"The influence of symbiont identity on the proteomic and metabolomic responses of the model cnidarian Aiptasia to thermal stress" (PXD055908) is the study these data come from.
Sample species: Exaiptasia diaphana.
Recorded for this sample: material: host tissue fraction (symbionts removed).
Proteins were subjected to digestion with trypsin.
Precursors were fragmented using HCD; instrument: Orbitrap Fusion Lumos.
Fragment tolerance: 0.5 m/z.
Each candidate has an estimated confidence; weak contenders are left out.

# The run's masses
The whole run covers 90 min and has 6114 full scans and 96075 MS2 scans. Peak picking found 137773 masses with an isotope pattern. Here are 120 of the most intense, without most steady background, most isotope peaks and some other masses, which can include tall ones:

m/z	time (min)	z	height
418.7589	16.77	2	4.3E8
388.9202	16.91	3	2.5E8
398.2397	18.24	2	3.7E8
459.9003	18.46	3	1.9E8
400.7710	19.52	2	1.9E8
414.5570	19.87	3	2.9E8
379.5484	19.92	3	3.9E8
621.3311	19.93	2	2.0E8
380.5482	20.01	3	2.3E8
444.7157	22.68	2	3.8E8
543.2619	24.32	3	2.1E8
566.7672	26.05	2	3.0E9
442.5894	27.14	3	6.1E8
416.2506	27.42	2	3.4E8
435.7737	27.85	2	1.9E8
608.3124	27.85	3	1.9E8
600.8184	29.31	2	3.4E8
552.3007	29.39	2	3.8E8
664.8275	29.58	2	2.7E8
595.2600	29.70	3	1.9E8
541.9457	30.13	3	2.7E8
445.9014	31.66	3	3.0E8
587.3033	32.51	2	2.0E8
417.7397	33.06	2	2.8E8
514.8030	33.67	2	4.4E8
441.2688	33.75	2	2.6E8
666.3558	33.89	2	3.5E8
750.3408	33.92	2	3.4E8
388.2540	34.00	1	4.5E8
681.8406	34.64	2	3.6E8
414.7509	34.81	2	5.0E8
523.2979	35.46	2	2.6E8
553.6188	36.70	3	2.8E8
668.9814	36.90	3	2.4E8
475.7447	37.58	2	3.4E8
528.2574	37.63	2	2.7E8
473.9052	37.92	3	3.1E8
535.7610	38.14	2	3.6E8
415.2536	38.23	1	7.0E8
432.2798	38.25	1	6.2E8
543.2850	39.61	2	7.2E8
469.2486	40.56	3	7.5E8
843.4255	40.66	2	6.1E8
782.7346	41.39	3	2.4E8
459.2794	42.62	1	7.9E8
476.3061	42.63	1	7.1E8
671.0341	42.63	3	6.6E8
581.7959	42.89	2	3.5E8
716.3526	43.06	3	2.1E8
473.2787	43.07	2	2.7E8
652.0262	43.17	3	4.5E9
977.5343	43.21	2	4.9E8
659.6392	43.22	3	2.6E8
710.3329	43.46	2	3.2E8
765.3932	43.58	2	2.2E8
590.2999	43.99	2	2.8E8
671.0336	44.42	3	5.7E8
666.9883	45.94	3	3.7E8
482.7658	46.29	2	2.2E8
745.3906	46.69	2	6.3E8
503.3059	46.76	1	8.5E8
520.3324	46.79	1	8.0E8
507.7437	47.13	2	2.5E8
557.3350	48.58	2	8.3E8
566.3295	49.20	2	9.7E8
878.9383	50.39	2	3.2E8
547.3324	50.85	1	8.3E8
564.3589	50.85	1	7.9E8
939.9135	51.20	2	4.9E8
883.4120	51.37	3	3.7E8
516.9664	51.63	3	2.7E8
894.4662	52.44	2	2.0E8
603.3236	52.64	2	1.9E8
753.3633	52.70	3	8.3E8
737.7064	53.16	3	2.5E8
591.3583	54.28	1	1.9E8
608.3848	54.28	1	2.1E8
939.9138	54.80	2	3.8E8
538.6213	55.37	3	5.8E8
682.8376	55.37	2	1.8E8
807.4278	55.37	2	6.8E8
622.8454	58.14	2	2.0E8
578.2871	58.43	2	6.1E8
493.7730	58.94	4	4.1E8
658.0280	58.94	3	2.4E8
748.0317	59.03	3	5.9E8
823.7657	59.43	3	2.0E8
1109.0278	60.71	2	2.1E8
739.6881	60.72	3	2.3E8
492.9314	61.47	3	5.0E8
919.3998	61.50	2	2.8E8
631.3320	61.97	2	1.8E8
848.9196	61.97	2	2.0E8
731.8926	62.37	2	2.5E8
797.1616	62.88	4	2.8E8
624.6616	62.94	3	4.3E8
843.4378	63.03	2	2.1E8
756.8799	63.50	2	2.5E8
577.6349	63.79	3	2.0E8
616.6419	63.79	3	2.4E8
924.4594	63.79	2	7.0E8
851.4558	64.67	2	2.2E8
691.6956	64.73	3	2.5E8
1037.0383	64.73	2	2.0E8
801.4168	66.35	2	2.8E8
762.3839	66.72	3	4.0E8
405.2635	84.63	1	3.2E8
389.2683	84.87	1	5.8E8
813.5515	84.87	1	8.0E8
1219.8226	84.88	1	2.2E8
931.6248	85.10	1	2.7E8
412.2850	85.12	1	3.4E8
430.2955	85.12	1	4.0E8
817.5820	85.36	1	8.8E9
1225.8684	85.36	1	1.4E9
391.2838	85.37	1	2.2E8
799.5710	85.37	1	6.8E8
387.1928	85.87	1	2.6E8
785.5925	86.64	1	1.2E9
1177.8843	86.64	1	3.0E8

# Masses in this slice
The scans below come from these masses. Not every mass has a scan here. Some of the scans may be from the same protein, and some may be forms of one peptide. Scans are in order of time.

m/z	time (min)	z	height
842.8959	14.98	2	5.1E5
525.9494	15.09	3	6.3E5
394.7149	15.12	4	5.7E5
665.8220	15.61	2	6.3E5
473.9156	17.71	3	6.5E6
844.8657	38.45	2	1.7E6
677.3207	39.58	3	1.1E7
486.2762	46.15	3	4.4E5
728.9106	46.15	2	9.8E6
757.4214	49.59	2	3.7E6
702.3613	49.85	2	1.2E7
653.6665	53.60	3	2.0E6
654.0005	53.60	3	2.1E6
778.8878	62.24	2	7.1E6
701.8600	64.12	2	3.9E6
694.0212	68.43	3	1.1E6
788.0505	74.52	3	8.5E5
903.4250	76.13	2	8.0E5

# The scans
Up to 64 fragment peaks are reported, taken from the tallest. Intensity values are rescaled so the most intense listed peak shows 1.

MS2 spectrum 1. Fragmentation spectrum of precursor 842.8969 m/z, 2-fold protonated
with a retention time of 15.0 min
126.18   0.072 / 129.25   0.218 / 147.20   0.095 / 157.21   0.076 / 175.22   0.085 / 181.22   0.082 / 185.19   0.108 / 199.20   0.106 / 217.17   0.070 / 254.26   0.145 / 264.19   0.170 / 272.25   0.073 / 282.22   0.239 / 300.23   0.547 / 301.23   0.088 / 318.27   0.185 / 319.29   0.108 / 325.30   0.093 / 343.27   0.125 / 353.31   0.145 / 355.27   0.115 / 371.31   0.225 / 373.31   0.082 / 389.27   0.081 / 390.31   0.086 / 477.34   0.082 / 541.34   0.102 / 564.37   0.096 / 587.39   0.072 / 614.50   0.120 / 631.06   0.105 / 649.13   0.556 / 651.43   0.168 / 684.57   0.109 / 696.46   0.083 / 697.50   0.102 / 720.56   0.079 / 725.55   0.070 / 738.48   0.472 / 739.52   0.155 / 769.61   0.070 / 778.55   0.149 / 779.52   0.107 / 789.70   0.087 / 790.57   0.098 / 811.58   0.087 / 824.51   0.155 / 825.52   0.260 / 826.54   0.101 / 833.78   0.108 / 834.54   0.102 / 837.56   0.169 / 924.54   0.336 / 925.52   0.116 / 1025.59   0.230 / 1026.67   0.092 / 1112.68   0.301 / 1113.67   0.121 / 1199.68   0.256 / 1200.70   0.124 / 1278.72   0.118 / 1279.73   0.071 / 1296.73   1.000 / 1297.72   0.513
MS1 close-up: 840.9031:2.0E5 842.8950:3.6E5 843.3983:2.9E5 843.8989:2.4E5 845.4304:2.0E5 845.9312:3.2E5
Best hit: ESTAPSSTSVSSSSAATK [99%]
Protein: Cilia- and flagella-associated protein 36 (A0A913Y5K5)
Interpreted peaks: y14 at 1296.73 | y14++ at 649.13 | b3-H2O at 300.23 | y14 isotope at 1297.72 | y8 at 738.48 | y10 at 924.54 | y12 at 1112.68 | y13 at 1199.68 | y11 at 1025.59 | b4-H2O at 371.31 | y1-H2O at 129.25 | b3 at 318.27 | y9 at 837.56 | y7 at 651.43 | y8 isotope at 739.52 | y17++ at 778.55 | y13 isotope at 1200.70 | y12 isotope at 1113.67 | y14-H2O at 1278.72 | y10 isotope at 925.52 | y15++ at 684.57 | y3 at 319.29 | b2-H2O at 199.20 | y6 at 564.37 | y1 at 147.20 | y11 isotope at 1026.67 | y4 at 390.31 | y4-NH3 at 373.31 | y5 at 477.34 | b4 at 389.27 | y8-H2O at 720.56 | b2 at 217.17 | y17-H2O++ at 769.61

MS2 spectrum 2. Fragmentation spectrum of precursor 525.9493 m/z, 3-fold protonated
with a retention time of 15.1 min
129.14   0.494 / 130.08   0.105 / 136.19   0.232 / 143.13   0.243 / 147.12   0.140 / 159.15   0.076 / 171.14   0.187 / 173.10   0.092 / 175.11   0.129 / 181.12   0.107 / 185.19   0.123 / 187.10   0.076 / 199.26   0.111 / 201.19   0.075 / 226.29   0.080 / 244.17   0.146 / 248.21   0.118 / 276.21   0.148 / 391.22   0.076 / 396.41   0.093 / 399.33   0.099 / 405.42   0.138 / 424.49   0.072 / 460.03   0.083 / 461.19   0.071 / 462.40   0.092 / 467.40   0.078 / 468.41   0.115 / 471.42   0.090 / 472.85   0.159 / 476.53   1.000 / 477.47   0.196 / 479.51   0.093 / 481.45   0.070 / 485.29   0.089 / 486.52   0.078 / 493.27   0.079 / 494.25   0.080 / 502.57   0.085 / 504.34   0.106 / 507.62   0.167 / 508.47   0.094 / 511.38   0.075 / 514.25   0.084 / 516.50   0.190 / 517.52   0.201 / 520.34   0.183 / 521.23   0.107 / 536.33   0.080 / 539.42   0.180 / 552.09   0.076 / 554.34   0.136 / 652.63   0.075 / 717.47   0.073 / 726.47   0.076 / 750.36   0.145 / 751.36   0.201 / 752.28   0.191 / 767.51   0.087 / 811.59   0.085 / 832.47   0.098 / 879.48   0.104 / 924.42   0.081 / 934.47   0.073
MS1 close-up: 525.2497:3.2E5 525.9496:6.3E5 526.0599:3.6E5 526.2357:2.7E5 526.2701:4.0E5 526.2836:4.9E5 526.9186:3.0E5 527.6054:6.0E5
Best hit: RVVLAIDGSEHSHR [99%]
Protein: UspA domain-containing protein (A0A913Y4P2)
Interpreted peaks: a1 at 129.14 | b5 at 539.42 | y7++ at 405.42 | y1 at 175.11 | b4 at 468.41 | y3 at 399.33 | b7 at 767.51 | y8 at 924.42 | y4 at 536.33

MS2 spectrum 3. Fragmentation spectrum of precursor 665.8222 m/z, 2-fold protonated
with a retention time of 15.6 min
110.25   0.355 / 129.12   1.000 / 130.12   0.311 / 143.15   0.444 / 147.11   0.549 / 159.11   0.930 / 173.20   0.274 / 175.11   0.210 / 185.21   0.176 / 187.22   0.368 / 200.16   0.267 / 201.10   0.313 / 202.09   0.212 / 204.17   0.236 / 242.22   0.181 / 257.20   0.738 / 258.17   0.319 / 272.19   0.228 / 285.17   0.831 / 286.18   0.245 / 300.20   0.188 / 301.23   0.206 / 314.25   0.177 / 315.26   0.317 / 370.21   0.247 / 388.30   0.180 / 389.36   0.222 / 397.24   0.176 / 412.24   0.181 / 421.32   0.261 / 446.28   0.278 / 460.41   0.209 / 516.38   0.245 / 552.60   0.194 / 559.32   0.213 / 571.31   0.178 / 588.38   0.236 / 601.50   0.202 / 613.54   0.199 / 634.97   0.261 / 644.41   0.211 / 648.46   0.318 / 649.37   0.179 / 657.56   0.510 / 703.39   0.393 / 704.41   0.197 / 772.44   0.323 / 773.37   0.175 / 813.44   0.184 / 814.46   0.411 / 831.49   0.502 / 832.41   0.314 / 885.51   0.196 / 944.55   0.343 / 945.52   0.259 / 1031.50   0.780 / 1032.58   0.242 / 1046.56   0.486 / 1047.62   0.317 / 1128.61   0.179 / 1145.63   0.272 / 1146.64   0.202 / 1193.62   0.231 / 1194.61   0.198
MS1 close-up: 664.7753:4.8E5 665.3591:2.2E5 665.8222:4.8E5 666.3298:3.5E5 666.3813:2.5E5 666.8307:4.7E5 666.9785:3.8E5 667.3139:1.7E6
Best hit: HFTEEQLNQGK [99%]
Protein: Calponin-homology (CH) domain-containing protein (A0A913WXF5)
Interpreted peaks: y1-H2O at 129.12 | b2 at 285.17 | a2 at 257.20 | y1 at 147.11 | y9 at 1046.56 | b6 at 772.44 | y9 isotope at 1047.62 | y4 at 446.28 | y8 at 945.52 | y2 at 204.17 | y10 at 1193.62 | y5 at 559.32 | b5 at 644.41 | y10 isotope at 1194.61 | b7 at 885.51 | y3-H2O at 314.25 | b6 isotope at 773.37

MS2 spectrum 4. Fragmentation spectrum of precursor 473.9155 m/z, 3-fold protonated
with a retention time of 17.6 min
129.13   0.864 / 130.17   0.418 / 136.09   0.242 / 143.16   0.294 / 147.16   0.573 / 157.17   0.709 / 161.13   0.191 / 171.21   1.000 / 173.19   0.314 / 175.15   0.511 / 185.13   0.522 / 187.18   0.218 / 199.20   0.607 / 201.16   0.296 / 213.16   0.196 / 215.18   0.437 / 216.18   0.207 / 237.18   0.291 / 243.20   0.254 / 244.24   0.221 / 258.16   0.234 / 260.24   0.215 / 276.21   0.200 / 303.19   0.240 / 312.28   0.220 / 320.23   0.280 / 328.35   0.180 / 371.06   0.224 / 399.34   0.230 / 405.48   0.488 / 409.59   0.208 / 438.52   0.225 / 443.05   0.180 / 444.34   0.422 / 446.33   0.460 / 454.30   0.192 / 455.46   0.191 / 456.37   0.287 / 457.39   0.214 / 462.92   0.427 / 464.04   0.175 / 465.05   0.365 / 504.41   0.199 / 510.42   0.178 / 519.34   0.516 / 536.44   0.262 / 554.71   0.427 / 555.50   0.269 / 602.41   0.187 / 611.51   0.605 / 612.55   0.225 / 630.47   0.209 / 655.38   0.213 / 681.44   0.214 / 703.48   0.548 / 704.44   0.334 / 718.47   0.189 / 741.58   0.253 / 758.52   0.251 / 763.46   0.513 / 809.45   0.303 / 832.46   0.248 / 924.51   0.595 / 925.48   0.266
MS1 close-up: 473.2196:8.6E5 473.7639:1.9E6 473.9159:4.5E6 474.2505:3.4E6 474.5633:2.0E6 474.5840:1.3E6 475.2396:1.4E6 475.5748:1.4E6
Compared with scan 2, this peptide measures about 156.10 Da lighter. Shared peaks include that scan's y1, y3, y4, y7++ and y8.
Best hit: VVLAIDGSEHSHR [99%]
Protein: UspA domain-containing protein (A0A913Y4P2)
Interpreted peaks: a2 at 171.21 | b2 at 199.20 | y11++ or b6 at 611.51 | y8 at 924.51 | y9++ at 519.34 | y1 at 175.15 | y7++ at 405.48 | y8++ at 462.92 | y10++ or b11++ at 554.71 | y7 at 809.45 | y8 isotope at 925.48 | y4 at 536.44 | y3 at 399.34 | y2 or b3 at 312.28 | b9++ at 443.05 | y9-H2O++ at 510.42

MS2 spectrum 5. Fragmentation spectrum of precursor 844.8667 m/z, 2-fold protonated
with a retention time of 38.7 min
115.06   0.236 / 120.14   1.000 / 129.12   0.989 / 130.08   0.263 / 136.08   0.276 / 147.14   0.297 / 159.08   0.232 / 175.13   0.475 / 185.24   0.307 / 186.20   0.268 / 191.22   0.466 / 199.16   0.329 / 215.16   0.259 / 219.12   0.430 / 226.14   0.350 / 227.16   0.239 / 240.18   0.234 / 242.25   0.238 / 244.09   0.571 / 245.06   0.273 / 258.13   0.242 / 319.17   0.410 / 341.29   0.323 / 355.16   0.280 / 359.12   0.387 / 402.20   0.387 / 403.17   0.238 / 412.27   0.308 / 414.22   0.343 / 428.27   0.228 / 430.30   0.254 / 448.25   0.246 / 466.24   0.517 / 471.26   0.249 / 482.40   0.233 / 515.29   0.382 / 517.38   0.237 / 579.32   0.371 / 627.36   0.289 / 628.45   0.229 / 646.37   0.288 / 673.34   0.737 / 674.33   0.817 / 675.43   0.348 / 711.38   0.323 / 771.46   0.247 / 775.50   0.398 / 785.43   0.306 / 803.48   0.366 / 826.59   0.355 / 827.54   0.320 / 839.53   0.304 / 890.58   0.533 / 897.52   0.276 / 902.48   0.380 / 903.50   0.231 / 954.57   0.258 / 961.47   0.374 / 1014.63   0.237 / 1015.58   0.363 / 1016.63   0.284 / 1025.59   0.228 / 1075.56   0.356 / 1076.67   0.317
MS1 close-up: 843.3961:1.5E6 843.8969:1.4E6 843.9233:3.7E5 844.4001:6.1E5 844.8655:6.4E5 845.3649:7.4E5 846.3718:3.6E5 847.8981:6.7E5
Best hit: FASDENADM(+15.99)IIM(+15.99)GSR [95%]
Protein: UspA domain-containing protein (A0A913Y4P2)
Interpreted peaks: y4 at 466.24 | y1 at 175.13 | a2 at 191.22 | b2 at 219.12 | y3 at 319.17 | y5 at 579.32 | y7 at 839.53 | b6-H2O at 646.37 | y8 at 954.57 | y14++ at 771.46 | y4-H2O at 448.25 | y9 at 1025.59

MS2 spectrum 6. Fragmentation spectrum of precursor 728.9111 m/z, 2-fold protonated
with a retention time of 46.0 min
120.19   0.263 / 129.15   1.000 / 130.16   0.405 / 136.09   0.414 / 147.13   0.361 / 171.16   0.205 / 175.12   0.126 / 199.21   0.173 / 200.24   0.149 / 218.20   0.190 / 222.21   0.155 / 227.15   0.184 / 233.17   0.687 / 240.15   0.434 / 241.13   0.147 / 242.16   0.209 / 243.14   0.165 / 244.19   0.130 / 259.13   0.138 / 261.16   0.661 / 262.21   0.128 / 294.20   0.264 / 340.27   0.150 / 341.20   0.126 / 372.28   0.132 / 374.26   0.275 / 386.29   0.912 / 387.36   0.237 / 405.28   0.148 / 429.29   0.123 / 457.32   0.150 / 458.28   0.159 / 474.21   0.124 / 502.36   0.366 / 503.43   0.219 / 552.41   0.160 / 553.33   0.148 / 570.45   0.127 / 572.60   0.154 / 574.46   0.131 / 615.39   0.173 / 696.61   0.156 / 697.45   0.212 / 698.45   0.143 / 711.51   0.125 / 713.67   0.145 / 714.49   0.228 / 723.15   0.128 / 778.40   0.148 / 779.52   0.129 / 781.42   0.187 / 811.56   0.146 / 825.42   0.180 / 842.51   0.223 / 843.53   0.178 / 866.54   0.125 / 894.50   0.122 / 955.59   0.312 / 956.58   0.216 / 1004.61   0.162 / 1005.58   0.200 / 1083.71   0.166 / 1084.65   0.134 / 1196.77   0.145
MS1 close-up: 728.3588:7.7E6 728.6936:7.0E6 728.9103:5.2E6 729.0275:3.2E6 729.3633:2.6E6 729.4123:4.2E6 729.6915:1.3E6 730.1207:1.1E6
Best hit: PYLQIQTNIPAAK [99%]
Protein: L-dopachrome isomerase (A0A913WT74)
Interpreted peaks: y1-H2O at 129.15 | y4 at 386.29 | a2 at 233.17 | b2 at 261.16 | imm(Y) at 136.09 | b4 at 502.36 | y1 at 147.13 | y9 at 955.59 | b3 at 374.26 | y4 isotope at 387.36 | y7 at 714.49 | y8 at 842.51 | y9 isotope at 956.58 | y7-NH3 at 697.45 | y2 at 218.20 | b5 at 615.39 | y10 at 1083.71 | y11 at 1196.77 | y10 isotope at 1084.65

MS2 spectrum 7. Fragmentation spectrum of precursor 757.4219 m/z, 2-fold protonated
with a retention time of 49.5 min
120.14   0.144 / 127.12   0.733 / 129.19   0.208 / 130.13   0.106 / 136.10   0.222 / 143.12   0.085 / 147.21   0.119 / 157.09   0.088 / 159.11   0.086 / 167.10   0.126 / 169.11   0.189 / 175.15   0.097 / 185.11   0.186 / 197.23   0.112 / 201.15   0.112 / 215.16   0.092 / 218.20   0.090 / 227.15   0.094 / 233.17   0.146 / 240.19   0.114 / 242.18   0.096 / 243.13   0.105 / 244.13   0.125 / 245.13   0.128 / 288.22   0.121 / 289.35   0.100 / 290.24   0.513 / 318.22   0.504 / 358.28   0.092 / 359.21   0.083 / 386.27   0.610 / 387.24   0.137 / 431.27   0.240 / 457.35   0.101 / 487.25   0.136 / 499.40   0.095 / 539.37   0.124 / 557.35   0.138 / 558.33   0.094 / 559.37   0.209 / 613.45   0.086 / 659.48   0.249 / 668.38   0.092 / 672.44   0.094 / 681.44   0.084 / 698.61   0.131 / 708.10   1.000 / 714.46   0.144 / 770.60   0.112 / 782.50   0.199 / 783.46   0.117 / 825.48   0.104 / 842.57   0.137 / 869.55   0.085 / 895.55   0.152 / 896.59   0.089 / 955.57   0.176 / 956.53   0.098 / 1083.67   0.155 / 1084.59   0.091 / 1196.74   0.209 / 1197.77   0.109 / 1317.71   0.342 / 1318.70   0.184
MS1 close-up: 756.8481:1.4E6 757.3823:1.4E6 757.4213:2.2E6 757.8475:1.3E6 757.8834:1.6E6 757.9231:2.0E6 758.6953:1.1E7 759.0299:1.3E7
Against scan 6, the neutral mass is about 57.02 Da heavier. Shared peaks include that scan's y1, y2, y4, y7, y8, y9, y10 and y11. Shifted by that mass: that scan's b2 to 318.22, b3 to 431.27, b4 to 559.37, b5 to 672.44.
Best hit: (+57.02)-PYLQIQTNIPAAK [70%]
Protein: L-dopachrome isomerase (A0A913WT74), if the peptide is right
Interpreted peaks: a1 at 127.12 | y4 at 386.27 | a2 at 290.24 | b2 at 318.22 | b3 at 431.27 | imm(Y) at 136.10 | y11 at 1196.74 | b4 at 559.37 | y1-H2O at 129.19 | b6-H2O at 782.50 | y9 at 955.57 | y10 at 1083.67 | y7 at 714.46 | y4 isotope at 387.24 | y8 at 842.57 | y1 at 147.21 | y2-NH3 at 201.15 | y11 isotope at 1197.77 | y8-NH3 at 825.48 | y9 isotope at 956.53 | y5 at 499.40 | b5 at 672.44 | y10 isotope at 1084.59 | y2 at 218.20 | y6 at 613.45

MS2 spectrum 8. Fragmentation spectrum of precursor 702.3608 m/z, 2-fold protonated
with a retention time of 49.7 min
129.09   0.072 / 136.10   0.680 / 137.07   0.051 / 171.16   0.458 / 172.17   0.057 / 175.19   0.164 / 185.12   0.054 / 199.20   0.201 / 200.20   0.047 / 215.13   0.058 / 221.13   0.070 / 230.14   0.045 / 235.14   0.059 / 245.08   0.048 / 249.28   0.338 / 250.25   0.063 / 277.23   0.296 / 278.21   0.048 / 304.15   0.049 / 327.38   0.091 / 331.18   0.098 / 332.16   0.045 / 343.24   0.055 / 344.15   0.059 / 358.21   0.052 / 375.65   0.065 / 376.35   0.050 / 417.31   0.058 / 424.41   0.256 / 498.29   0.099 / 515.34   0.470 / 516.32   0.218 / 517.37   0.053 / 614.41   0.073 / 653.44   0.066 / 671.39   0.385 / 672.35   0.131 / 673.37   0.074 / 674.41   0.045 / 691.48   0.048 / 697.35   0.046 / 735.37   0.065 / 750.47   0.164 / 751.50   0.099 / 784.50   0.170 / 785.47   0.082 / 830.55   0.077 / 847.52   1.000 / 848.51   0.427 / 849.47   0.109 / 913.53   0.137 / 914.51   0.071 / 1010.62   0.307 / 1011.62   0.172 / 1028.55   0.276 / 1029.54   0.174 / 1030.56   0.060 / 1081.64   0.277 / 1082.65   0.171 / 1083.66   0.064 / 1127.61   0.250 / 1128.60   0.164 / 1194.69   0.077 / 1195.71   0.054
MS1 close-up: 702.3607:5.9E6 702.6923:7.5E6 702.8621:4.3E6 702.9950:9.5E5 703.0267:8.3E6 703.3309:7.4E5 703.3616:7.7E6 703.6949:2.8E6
Best hit: YLVDELGVPQDR [99%]
Protein: L-dopachrome isomerase (A0A913WT74)
Interpreted peaks: y4 at 515.34 | y6 at 671.39 | a2 at 249.28 | b2 at 277.23 | y9 at 1028.55 | y10 at 1127.61 | y4 isotope at 516.32 | y9 isotope at 1029.54 | y7 at 784.50 | y1 at 175.19 | y10 isotope at 1128.60 | y8 at 913.53 | y6 isotope at 672.35 | y4-NH3 at 498.29 | y6-H2O++ at 327.38 | y7 isotope at 785.47 | y5 at 614.41 | y8 isotope at 914.51 | y6-H2O at 653.44 | b3-H2O at 358.21 | b3 at 376.35

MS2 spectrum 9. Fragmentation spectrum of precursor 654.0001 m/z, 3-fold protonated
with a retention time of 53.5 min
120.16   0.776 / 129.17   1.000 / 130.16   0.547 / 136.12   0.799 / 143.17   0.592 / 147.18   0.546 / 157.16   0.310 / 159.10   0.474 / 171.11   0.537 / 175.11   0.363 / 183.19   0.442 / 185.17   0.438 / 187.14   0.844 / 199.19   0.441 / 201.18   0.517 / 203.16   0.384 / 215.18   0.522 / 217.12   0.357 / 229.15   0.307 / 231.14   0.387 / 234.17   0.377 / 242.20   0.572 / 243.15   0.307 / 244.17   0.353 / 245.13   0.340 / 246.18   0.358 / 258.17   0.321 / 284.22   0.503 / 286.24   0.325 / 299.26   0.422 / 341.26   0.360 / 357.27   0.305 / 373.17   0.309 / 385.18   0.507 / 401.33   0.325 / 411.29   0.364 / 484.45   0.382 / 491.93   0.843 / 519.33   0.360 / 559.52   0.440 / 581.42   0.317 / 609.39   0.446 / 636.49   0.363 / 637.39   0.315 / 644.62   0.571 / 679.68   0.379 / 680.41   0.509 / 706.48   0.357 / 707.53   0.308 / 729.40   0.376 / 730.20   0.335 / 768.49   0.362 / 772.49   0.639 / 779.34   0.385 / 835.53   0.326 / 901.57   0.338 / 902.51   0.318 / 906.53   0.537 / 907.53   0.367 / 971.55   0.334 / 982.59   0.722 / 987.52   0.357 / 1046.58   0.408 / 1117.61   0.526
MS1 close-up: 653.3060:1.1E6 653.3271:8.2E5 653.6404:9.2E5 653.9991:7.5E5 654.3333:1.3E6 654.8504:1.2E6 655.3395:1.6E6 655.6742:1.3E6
Best hit: ESGEVVAAVASGVHDGSFLK isolated at M+1 [99%]
Protein: Uncharacterized protein (A0A913XIF3)
Interpreted peaks: imm(F) at 120.16 | y2-H2O at 242.20 | y13++ at 644.62 | y1 at 147.18 | y11 at 1117.61 | y11++ at 559.52 | y10 at 1046.58 | y16++ at 779.34 | y15++ at 729.40 | a3 at 246.18 | b2 at 217.12

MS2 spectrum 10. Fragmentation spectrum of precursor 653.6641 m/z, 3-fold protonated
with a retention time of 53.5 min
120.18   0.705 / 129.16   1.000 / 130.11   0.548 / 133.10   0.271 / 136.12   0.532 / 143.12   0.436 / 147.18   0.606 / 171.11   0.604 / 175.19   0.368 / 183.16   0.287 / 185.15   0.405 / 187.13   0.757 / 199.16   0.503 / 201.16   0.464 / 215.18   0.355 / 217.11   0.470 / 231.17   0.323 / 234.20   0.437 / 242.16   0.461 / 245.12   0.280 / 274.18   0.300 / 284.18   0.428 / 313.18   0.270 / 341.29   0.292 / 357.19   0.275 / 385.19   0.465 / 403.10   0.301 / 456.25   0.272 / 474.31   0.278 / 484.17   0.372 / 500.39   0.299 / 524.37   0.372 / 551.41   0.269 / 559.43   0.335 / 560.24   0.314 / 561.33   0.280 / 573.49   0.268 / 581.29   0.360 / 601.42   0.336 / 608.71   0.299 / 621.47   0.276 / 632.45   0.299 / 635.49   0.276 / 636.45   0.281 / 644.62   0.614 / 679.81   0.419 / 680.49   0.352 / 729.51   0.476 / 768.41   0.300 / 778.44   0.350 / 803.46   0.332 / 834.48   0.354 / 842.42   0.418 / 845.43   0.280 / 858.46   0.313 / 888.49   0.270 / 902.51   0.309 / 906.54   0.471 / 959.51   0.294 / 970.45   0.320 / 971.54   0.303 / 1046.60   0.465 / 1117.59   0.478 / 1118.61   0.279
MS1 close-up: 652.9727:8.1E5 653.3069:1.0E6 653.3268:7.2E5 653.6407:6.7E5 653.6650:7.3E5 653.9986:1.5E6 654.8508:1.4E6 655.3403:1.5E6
Best hit: ESGEVVAAVASGVHDGSFLK [99%]
Protein: Uncharacterized protein (A0A913XIF3)
Interpreted peaks: y1-H2O at 129.16 | imm(F) at 120.18 | y13++ at 644.62 | y1 at 147.18 | y11 at 1117.59 | y15++ at 729.51 | b2 at 217.11 | b4-H2O at 385.19 | y10 at 1046.60 | y2-H2O at 242.16 | y14++ at 679.81 | b9 at 842.42 | b6 at 601.42 | y11++ at 559.43 | y7 at 803.46 | y8 at 902.51 | b4 at 403.10 | b3 at 274.18 | y12++ at 608.71 | y9 at 959.51 | y11 isotope at 1118.61 | a5 at 474.31 | y13-H2O++ at 635.49 | y5 at 551.41

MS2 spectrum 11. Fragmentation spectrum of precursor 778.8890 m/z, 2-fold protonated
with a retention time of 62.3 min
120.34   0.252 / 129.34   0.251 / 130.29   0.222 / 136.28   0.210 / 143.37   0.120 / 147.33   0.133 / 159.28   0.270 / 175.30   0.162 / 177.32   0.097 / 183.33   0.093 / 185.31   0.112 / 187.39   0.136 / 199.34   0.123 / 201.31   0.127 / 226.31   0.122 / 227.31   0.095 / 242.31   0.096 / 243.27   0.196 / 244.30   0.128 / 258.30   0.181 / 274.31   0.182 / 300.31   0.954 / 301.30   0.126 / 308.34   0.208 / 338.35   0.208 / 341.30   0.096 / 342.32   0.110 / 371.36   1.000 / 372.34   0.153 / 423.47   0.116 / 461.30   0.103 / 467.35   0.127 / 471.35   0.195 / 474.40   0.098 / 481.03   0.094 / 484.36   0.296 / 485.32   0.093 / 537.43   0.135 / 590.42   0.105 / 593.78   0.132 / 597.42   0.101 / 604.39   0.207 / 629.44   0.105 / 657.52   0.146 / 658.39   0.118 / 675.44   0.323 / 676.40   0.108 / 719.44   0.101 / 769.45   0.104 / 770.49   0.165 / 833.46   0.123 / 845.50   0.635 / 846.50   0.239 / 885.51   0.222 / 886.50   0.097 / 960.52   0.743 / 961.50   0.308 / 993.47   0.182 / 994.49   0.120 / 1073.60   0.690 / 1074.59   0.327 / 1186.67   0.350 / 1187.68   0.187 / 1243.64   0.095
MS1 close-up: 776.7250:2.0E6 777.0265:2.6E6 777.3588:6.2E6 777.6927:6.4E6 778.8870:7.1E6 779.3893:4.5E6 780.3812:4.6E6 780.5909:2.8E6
Best hit: (+42.01)-AEGALLDGIAHEYR [99%]
Protein: N-acetylphosphatidylethanolamine-hydrolyzing phospholipase D (A0A913XI89)
Interpreted peaks: b4 at 371.36 | b3 at 300.31 | y8 at 960.52 | y9 at 1073.60 | y7 at 845.50 | y10 at 1186.67 | y9 isotope at 1074.59 | y5 at 675.44 | y8 isotope at 961.50 | b5 at 484.36 | y7 isotope at 846.50 | imm(Y) at 136.28 | y2 at 338.35 | y4 at 604.39 | b2 at 243.27 | y10 isotope at 1187.68 | y1 at 175.30 | b4 isotope at 372.34 | y9++ at 537.43 | y3 at 467.35 | y7++ at 423.47 | y5 isotope at 676.40 | y11++ at 629.44 | b8 at 769.45 | b6 at 597.42 | y8++ at 481.03 | b5 isotope at 485.32

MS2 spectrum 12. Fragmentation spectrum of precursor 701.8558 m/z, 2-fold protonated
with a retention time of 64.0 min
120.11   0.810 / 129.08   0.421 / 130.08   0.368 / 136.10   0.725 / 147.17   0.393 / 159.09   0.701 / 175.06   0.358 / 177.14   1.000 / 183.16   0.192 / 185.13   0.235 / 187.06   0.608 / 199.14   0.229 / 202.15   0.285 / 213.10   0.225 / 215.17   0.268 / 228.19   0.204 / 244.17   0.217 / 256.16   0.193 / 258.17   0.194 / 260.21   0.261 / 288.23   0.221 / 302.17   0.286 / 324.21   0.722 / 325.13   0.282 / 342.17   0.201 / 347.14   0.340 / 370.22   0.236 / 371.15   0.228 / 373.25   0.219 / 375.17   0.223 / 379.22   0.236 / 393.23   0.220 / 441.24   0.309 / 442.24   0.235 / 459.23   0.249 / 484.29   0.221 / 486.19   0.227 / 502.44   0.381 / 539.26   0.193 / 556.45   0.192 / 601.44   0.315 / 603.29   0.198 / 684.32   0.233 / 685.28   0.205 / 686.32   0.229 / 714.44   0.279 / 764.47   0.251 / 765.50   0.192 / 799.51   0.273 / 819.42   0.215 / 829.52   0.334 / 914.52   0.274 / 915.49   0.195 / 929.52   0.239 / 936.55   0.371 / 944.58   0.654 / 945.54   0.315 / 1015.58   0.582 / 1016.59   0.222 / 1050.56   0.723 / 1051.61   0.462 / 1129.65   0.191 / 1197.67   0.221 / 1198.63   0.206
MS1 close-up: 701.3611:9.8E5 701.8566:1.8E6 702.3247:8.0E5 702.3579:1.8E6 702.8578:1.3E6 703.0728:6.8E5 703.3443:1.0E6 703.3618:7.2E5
Best hit: DASNADDLVELLK [99%]
Protein: Uncharacterized protein (A0A913XIF3)
Interpreted peaks: a2 at 159.09 | y8 at 944.58 | b2 at 187.06 | y9 at 1015.58 | y1-H2O at 129.08 | y1 at 147.17 | y4 at 502.44 | y7 at 829.52 | y5 at 601.44 | y8 isotope at 945.54 | b5-H2O at 441.24 | y6 at 714.44 | y2 at 260.21 | b5 at 459.23 | b4-H2O at 370.22 | y9 isotope at 1016.59 | y3 at 373.25 | b3-H2O at 256.16 | y10 at 1129.65

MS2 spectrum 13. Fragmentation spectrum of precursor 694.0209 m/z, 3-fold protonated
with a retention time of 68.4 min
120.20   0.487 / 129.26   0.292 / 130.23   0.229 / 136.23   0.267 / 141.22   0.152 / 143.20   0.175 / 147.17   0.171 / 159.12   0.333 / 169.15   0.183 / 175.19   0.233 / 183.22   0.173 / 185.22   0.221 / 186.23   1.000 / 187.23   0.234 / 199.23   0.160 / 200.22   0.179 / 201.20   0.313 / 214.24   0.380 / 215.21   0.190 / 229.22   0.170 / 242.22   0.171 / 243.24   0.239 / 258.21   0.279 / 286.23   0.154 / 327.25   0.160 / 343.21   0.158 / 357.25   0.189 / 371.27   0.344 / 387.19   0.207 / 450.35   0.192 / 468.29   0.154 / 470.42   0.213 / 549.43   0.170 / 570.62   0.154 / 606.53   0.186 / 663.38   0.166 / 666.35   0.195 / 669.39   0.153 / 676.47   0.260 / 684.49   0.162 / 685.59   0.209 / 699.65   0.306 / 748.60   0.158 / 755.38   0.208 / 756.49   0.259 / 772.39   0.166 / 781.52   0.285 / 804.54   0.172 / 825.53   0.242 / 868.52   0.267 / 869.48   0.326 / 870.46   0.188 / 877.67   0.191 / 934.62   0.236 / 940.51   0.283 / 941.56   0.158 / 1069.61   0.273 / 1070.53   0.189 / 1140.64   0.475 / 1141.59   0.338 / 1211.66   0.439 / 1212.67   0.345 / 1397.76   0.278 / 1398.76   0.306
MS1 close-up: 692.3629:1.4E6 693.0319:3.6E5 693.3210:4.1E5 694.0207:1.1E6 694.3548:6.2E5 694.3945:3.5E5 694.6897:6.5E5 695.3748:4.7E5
Best hit: NVLEQVWAAEDFEVFKR [99%]
Protein: Cilia- and flagella-associated protein 36 (A0A913Y5K5)
Interpreted peaks: a2 at 186.23 | imm(F) at 120.20 | y9 or b10 at 1140.64 | y10 at 1211.66 | b2 at 214.24 | y10 isotope at 1212.67 | imm(W) at 159.12 | b7 at 869.48 | y11++ at 699.65 | y7 or b8 at 940.51 | y11 at 1397.76 | y8 at 1069.61 | y14-H2O++ at 868.52 | y6 at 825.53 | y1 at 175.19 | b6-NH3 at 666.35 | y3 at 450.35 | y14++ at 877.67 | y8 isotope at 1070.53 | y8+++ at 357.25 | b7 isotope at 870.46 | y10++ at 606.53 | y4 at 549.43 | b3 at 327.25 | y2-NH3 at 286.23

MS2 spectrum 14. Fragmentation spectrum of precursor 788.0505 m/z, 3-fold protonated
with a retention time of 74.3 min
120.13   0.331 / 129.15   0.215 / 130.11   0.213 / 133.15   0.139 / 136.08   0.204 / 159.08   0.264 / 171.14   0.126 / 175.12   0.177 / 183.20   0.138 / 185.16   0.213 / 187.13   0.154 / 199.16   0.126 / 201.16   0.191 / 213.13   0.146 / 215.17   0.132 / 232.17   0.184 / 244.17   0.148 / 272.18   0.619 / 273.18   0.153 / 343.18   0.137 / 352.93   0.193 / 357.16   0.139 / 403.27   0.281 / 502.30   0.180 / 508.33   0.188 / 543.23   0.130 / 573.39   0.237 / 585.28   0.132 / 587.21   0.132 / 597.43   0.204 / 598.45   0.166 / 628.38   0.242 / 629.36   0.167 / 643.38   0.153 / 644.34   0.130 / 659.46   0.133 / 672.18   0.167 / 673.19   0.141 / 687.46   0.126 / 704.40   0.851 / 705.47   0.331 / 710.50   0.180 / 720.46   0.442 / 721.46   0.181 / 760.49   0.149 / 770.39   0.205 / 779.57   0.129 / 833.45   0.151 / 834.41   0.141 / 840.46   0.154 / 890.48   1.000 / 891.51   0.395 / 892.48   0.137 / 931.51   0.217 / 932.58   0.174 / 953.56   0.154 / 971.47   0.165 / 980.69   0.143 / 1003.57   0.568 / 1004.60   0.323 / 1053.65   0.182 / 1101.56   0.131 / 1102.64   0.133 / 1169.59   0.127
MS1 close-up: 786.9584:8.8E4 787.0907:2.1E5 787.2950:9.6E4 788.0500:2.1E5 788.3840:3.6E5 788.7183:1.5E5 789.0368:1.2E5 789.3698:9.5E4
Best hit: EAEVKDWIEC(+57.02)VIGEPVFEGR [99%]
Protein: Calponin-homology (CH) domain-containing protein (A0A913WXF5)
Interpreted peaks: y8 at 890.48 | y6 at 704.40 | y9 at 1003.57 | y8 isotope at 891.51 | y6 isotope at 705.47 | imm(F) at 120.13 | y9 isotope at 1004.60 | imm(W) at 159.08 | y6++ at 352.93 | b2 at 201.16 | y4 at 508.33 | y2 at 232.17 | y9++ at 502.30 | y1 at 175.12 | b8 at 971.47 | b7-H2O at 840.46 | b8-H2O at 953.56 | y7 at 833.45 | b2-H2O at 183.20 | y3-H2O at 343.18 | y10 at 1102.64 | y2-NH3 or b4++ at 215.17 | y12-H2O++ or y6-NH3 at 687.46

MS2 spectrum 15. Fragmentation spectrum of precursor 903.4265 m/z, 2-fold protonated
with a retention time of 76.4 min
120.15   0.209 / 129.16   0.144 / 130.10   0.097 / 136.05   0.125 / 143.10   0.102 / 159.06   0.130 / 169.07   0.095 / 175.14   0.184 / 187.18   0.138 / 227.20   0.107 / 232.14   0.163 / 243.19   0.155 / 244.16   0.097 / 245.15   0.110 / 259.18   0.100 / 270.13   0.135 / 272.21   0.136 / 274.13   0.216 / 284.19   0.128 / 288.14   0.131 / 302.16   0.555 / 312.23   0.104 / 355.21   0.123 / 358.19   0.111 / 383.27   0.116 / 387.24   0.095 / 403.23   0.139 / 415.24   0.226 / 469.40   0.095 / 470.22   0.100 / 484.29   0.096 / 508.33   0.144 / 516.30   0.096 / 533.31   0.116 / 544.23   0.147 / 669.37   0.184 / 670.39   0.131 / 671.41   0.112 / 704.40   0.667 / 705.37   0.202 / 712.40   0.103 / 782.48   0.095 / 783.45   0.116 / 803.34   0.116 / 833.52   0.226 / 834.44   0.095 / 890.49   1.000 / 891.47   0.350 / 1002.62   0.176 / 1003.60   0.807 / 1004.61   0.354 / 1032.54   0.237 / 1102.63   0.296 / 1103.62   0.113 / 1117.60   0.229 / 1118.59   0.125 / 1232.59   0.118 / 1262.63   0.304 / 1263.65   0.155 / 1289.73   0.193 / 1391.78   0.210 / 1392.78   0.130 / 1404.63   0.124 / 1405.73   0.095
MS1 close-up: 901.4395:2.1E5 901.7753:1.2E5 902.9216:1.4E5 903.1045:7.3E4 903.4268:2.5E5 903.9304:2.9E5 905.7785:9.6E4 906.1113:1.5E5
Relative to scan 14, the neutral mass is about 556.29 Da lighter. The peaks in common include scan 14's y1, y2, y4, y6, y7, y8, y9 and y10. Moved by the same mass: that scan's b8 to 415.24 (b3 here).
Best hit: DWIEC(+57.02)VIGEPVFEGR [99%]
Protein: Calponin-homology (CH) domain-containing protein (A0A913WXF5)
Interpreted peaks: y8 at 890.49 | y9 at 1003.60 | y6 at 704.40 | b2 at 302.16 | y9 isotope at 1004.61 | y8 isotope at 891.47 | y11 at 1262.63 | y10 at 1102.63 | y7 at 833.52 | b3 at 415.24 | a2 at 274.13 | y12 at 1391.78 | imm(F) at 120.15 | y6 isotope at 705.37 | y1 at 175.14 | y2 at 232.14 | y11 isotope at 1263.65 | b4 at 544.23 | y4 at 508.33 | imm(W) at 159.06 | y12 isotope at 1392.78 | b2-H2O at 284.19 | b6 at 803.34 | y10 isotope at 1103.62 | a4 at 516.30 | a3 at 387.24 | y7 isotope at 834.44

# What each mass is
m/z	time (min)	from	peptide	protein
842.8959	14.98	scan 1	ESTAPSSTSVSSSSAATK	Cilia- and flagella-associated protein 36 (A0A913Y5K5)
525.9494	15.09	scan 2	RVVLAIDGSEHSHR	UspA domain-containing protein (A0A913Y4P2)
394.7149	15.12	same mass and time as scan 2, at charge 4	RVVLAIDGSEHSHR	UspA domain-containing protein (A0A913Y4P2)
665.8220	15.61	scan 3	HFTEEQLNQGK	Calponin-homology (CH) domain-containing protein (A0A913WXF5)
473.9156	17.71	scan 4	VVLAIDGSEHSHR	UspA domain-containing protein (A0A913Y4P2)
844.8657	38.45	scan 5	FASDENADM(+15.99)IIM(+15.99)GSR	UspA domain-containing protein (A0A913Y4P2)
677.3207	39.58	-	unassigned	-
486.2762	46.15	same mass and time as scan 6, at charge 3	PYLQIQTNIPAAK	L-dopachrome isomerase (A0A913WT74)
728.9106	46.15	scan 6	PYLQIQTNIPAAK	L-dopachrome isomerase (A0A913WT74)
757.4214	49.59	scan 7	(+57.02)-PYLQIQTNIPAAK (uncertain)	L-dopachrome isomerase (A0A913WT74), if the peptide is right
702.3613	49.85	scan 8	YLVDELGVPQDR	L-dopachrome isomerase (A0A913WT74)
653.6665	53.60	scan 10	ESGEVVAAVASGVHDGSFLK	Uncharacterized protein (A0A913XIF3)
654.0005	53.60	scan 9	ESGEVVAAVASGVHDGSFLK isolated at M+1	Uncharacterized protein (A0A913XIF3)
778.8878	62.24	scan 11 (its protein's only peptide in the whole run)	(+42.01)-AEGALLDGIAHEYR	N-acetylphosphatidylethanolamine-hydrolyzing phospholipase D (A0A913XI89) (rests on one peptide)
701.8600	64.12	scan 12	DASNADDLVELLK	Uncharacterized protein (A0A913XIF3)
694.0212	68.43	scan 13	NVLEQVWAAEDFEVFKR	Cilia- and flagella-associated protein 36 (A0A913Y5K5)
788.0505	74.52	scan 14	EAEVKDWIEC(+57.02)VIGEPVFEGR	Calponin-homology (CH) domain-containing protein (A0A913WXF5)
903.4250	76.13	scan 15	DWIEC(+57.02)VIGEPVFEGR	Calponin-homology (CH) domain-containing protein (A0A913WXF5)

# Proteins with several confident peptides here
- Scans 1 and 13: 2 peptides of Cilia- and flagella-associated protein 36 (A0A913Y5K5). These scans cover residues 93-109 and 224-241 of its 416 residues.
- Scans 2, 4 and 5: 3 peptides of UspA domain-containing protein (A0A913Y4P2). These scans cover residues 5-18 and 105-119 of its 160 residues.
- Scans 3, 14 and 15: 3 peptides of Calponin-homology (CH) domain-containing protein (A0A913WXF5). These scans cover residues 27-46 and 153-163 of its 192 residues.
- Scans 6 and 8: 2 peptides of L-dopachrome isomerase (A0A913WT74). These scans cover residues 2-14 and 83-94 of its 116 residues. Scan 7 may belong here too.
- Scans 9, 10 and 12: 2 peptides of Uncharacterized protein (A0A913XIF3). These scans cover residues 7-19 and 931-950 of its 1276 residues.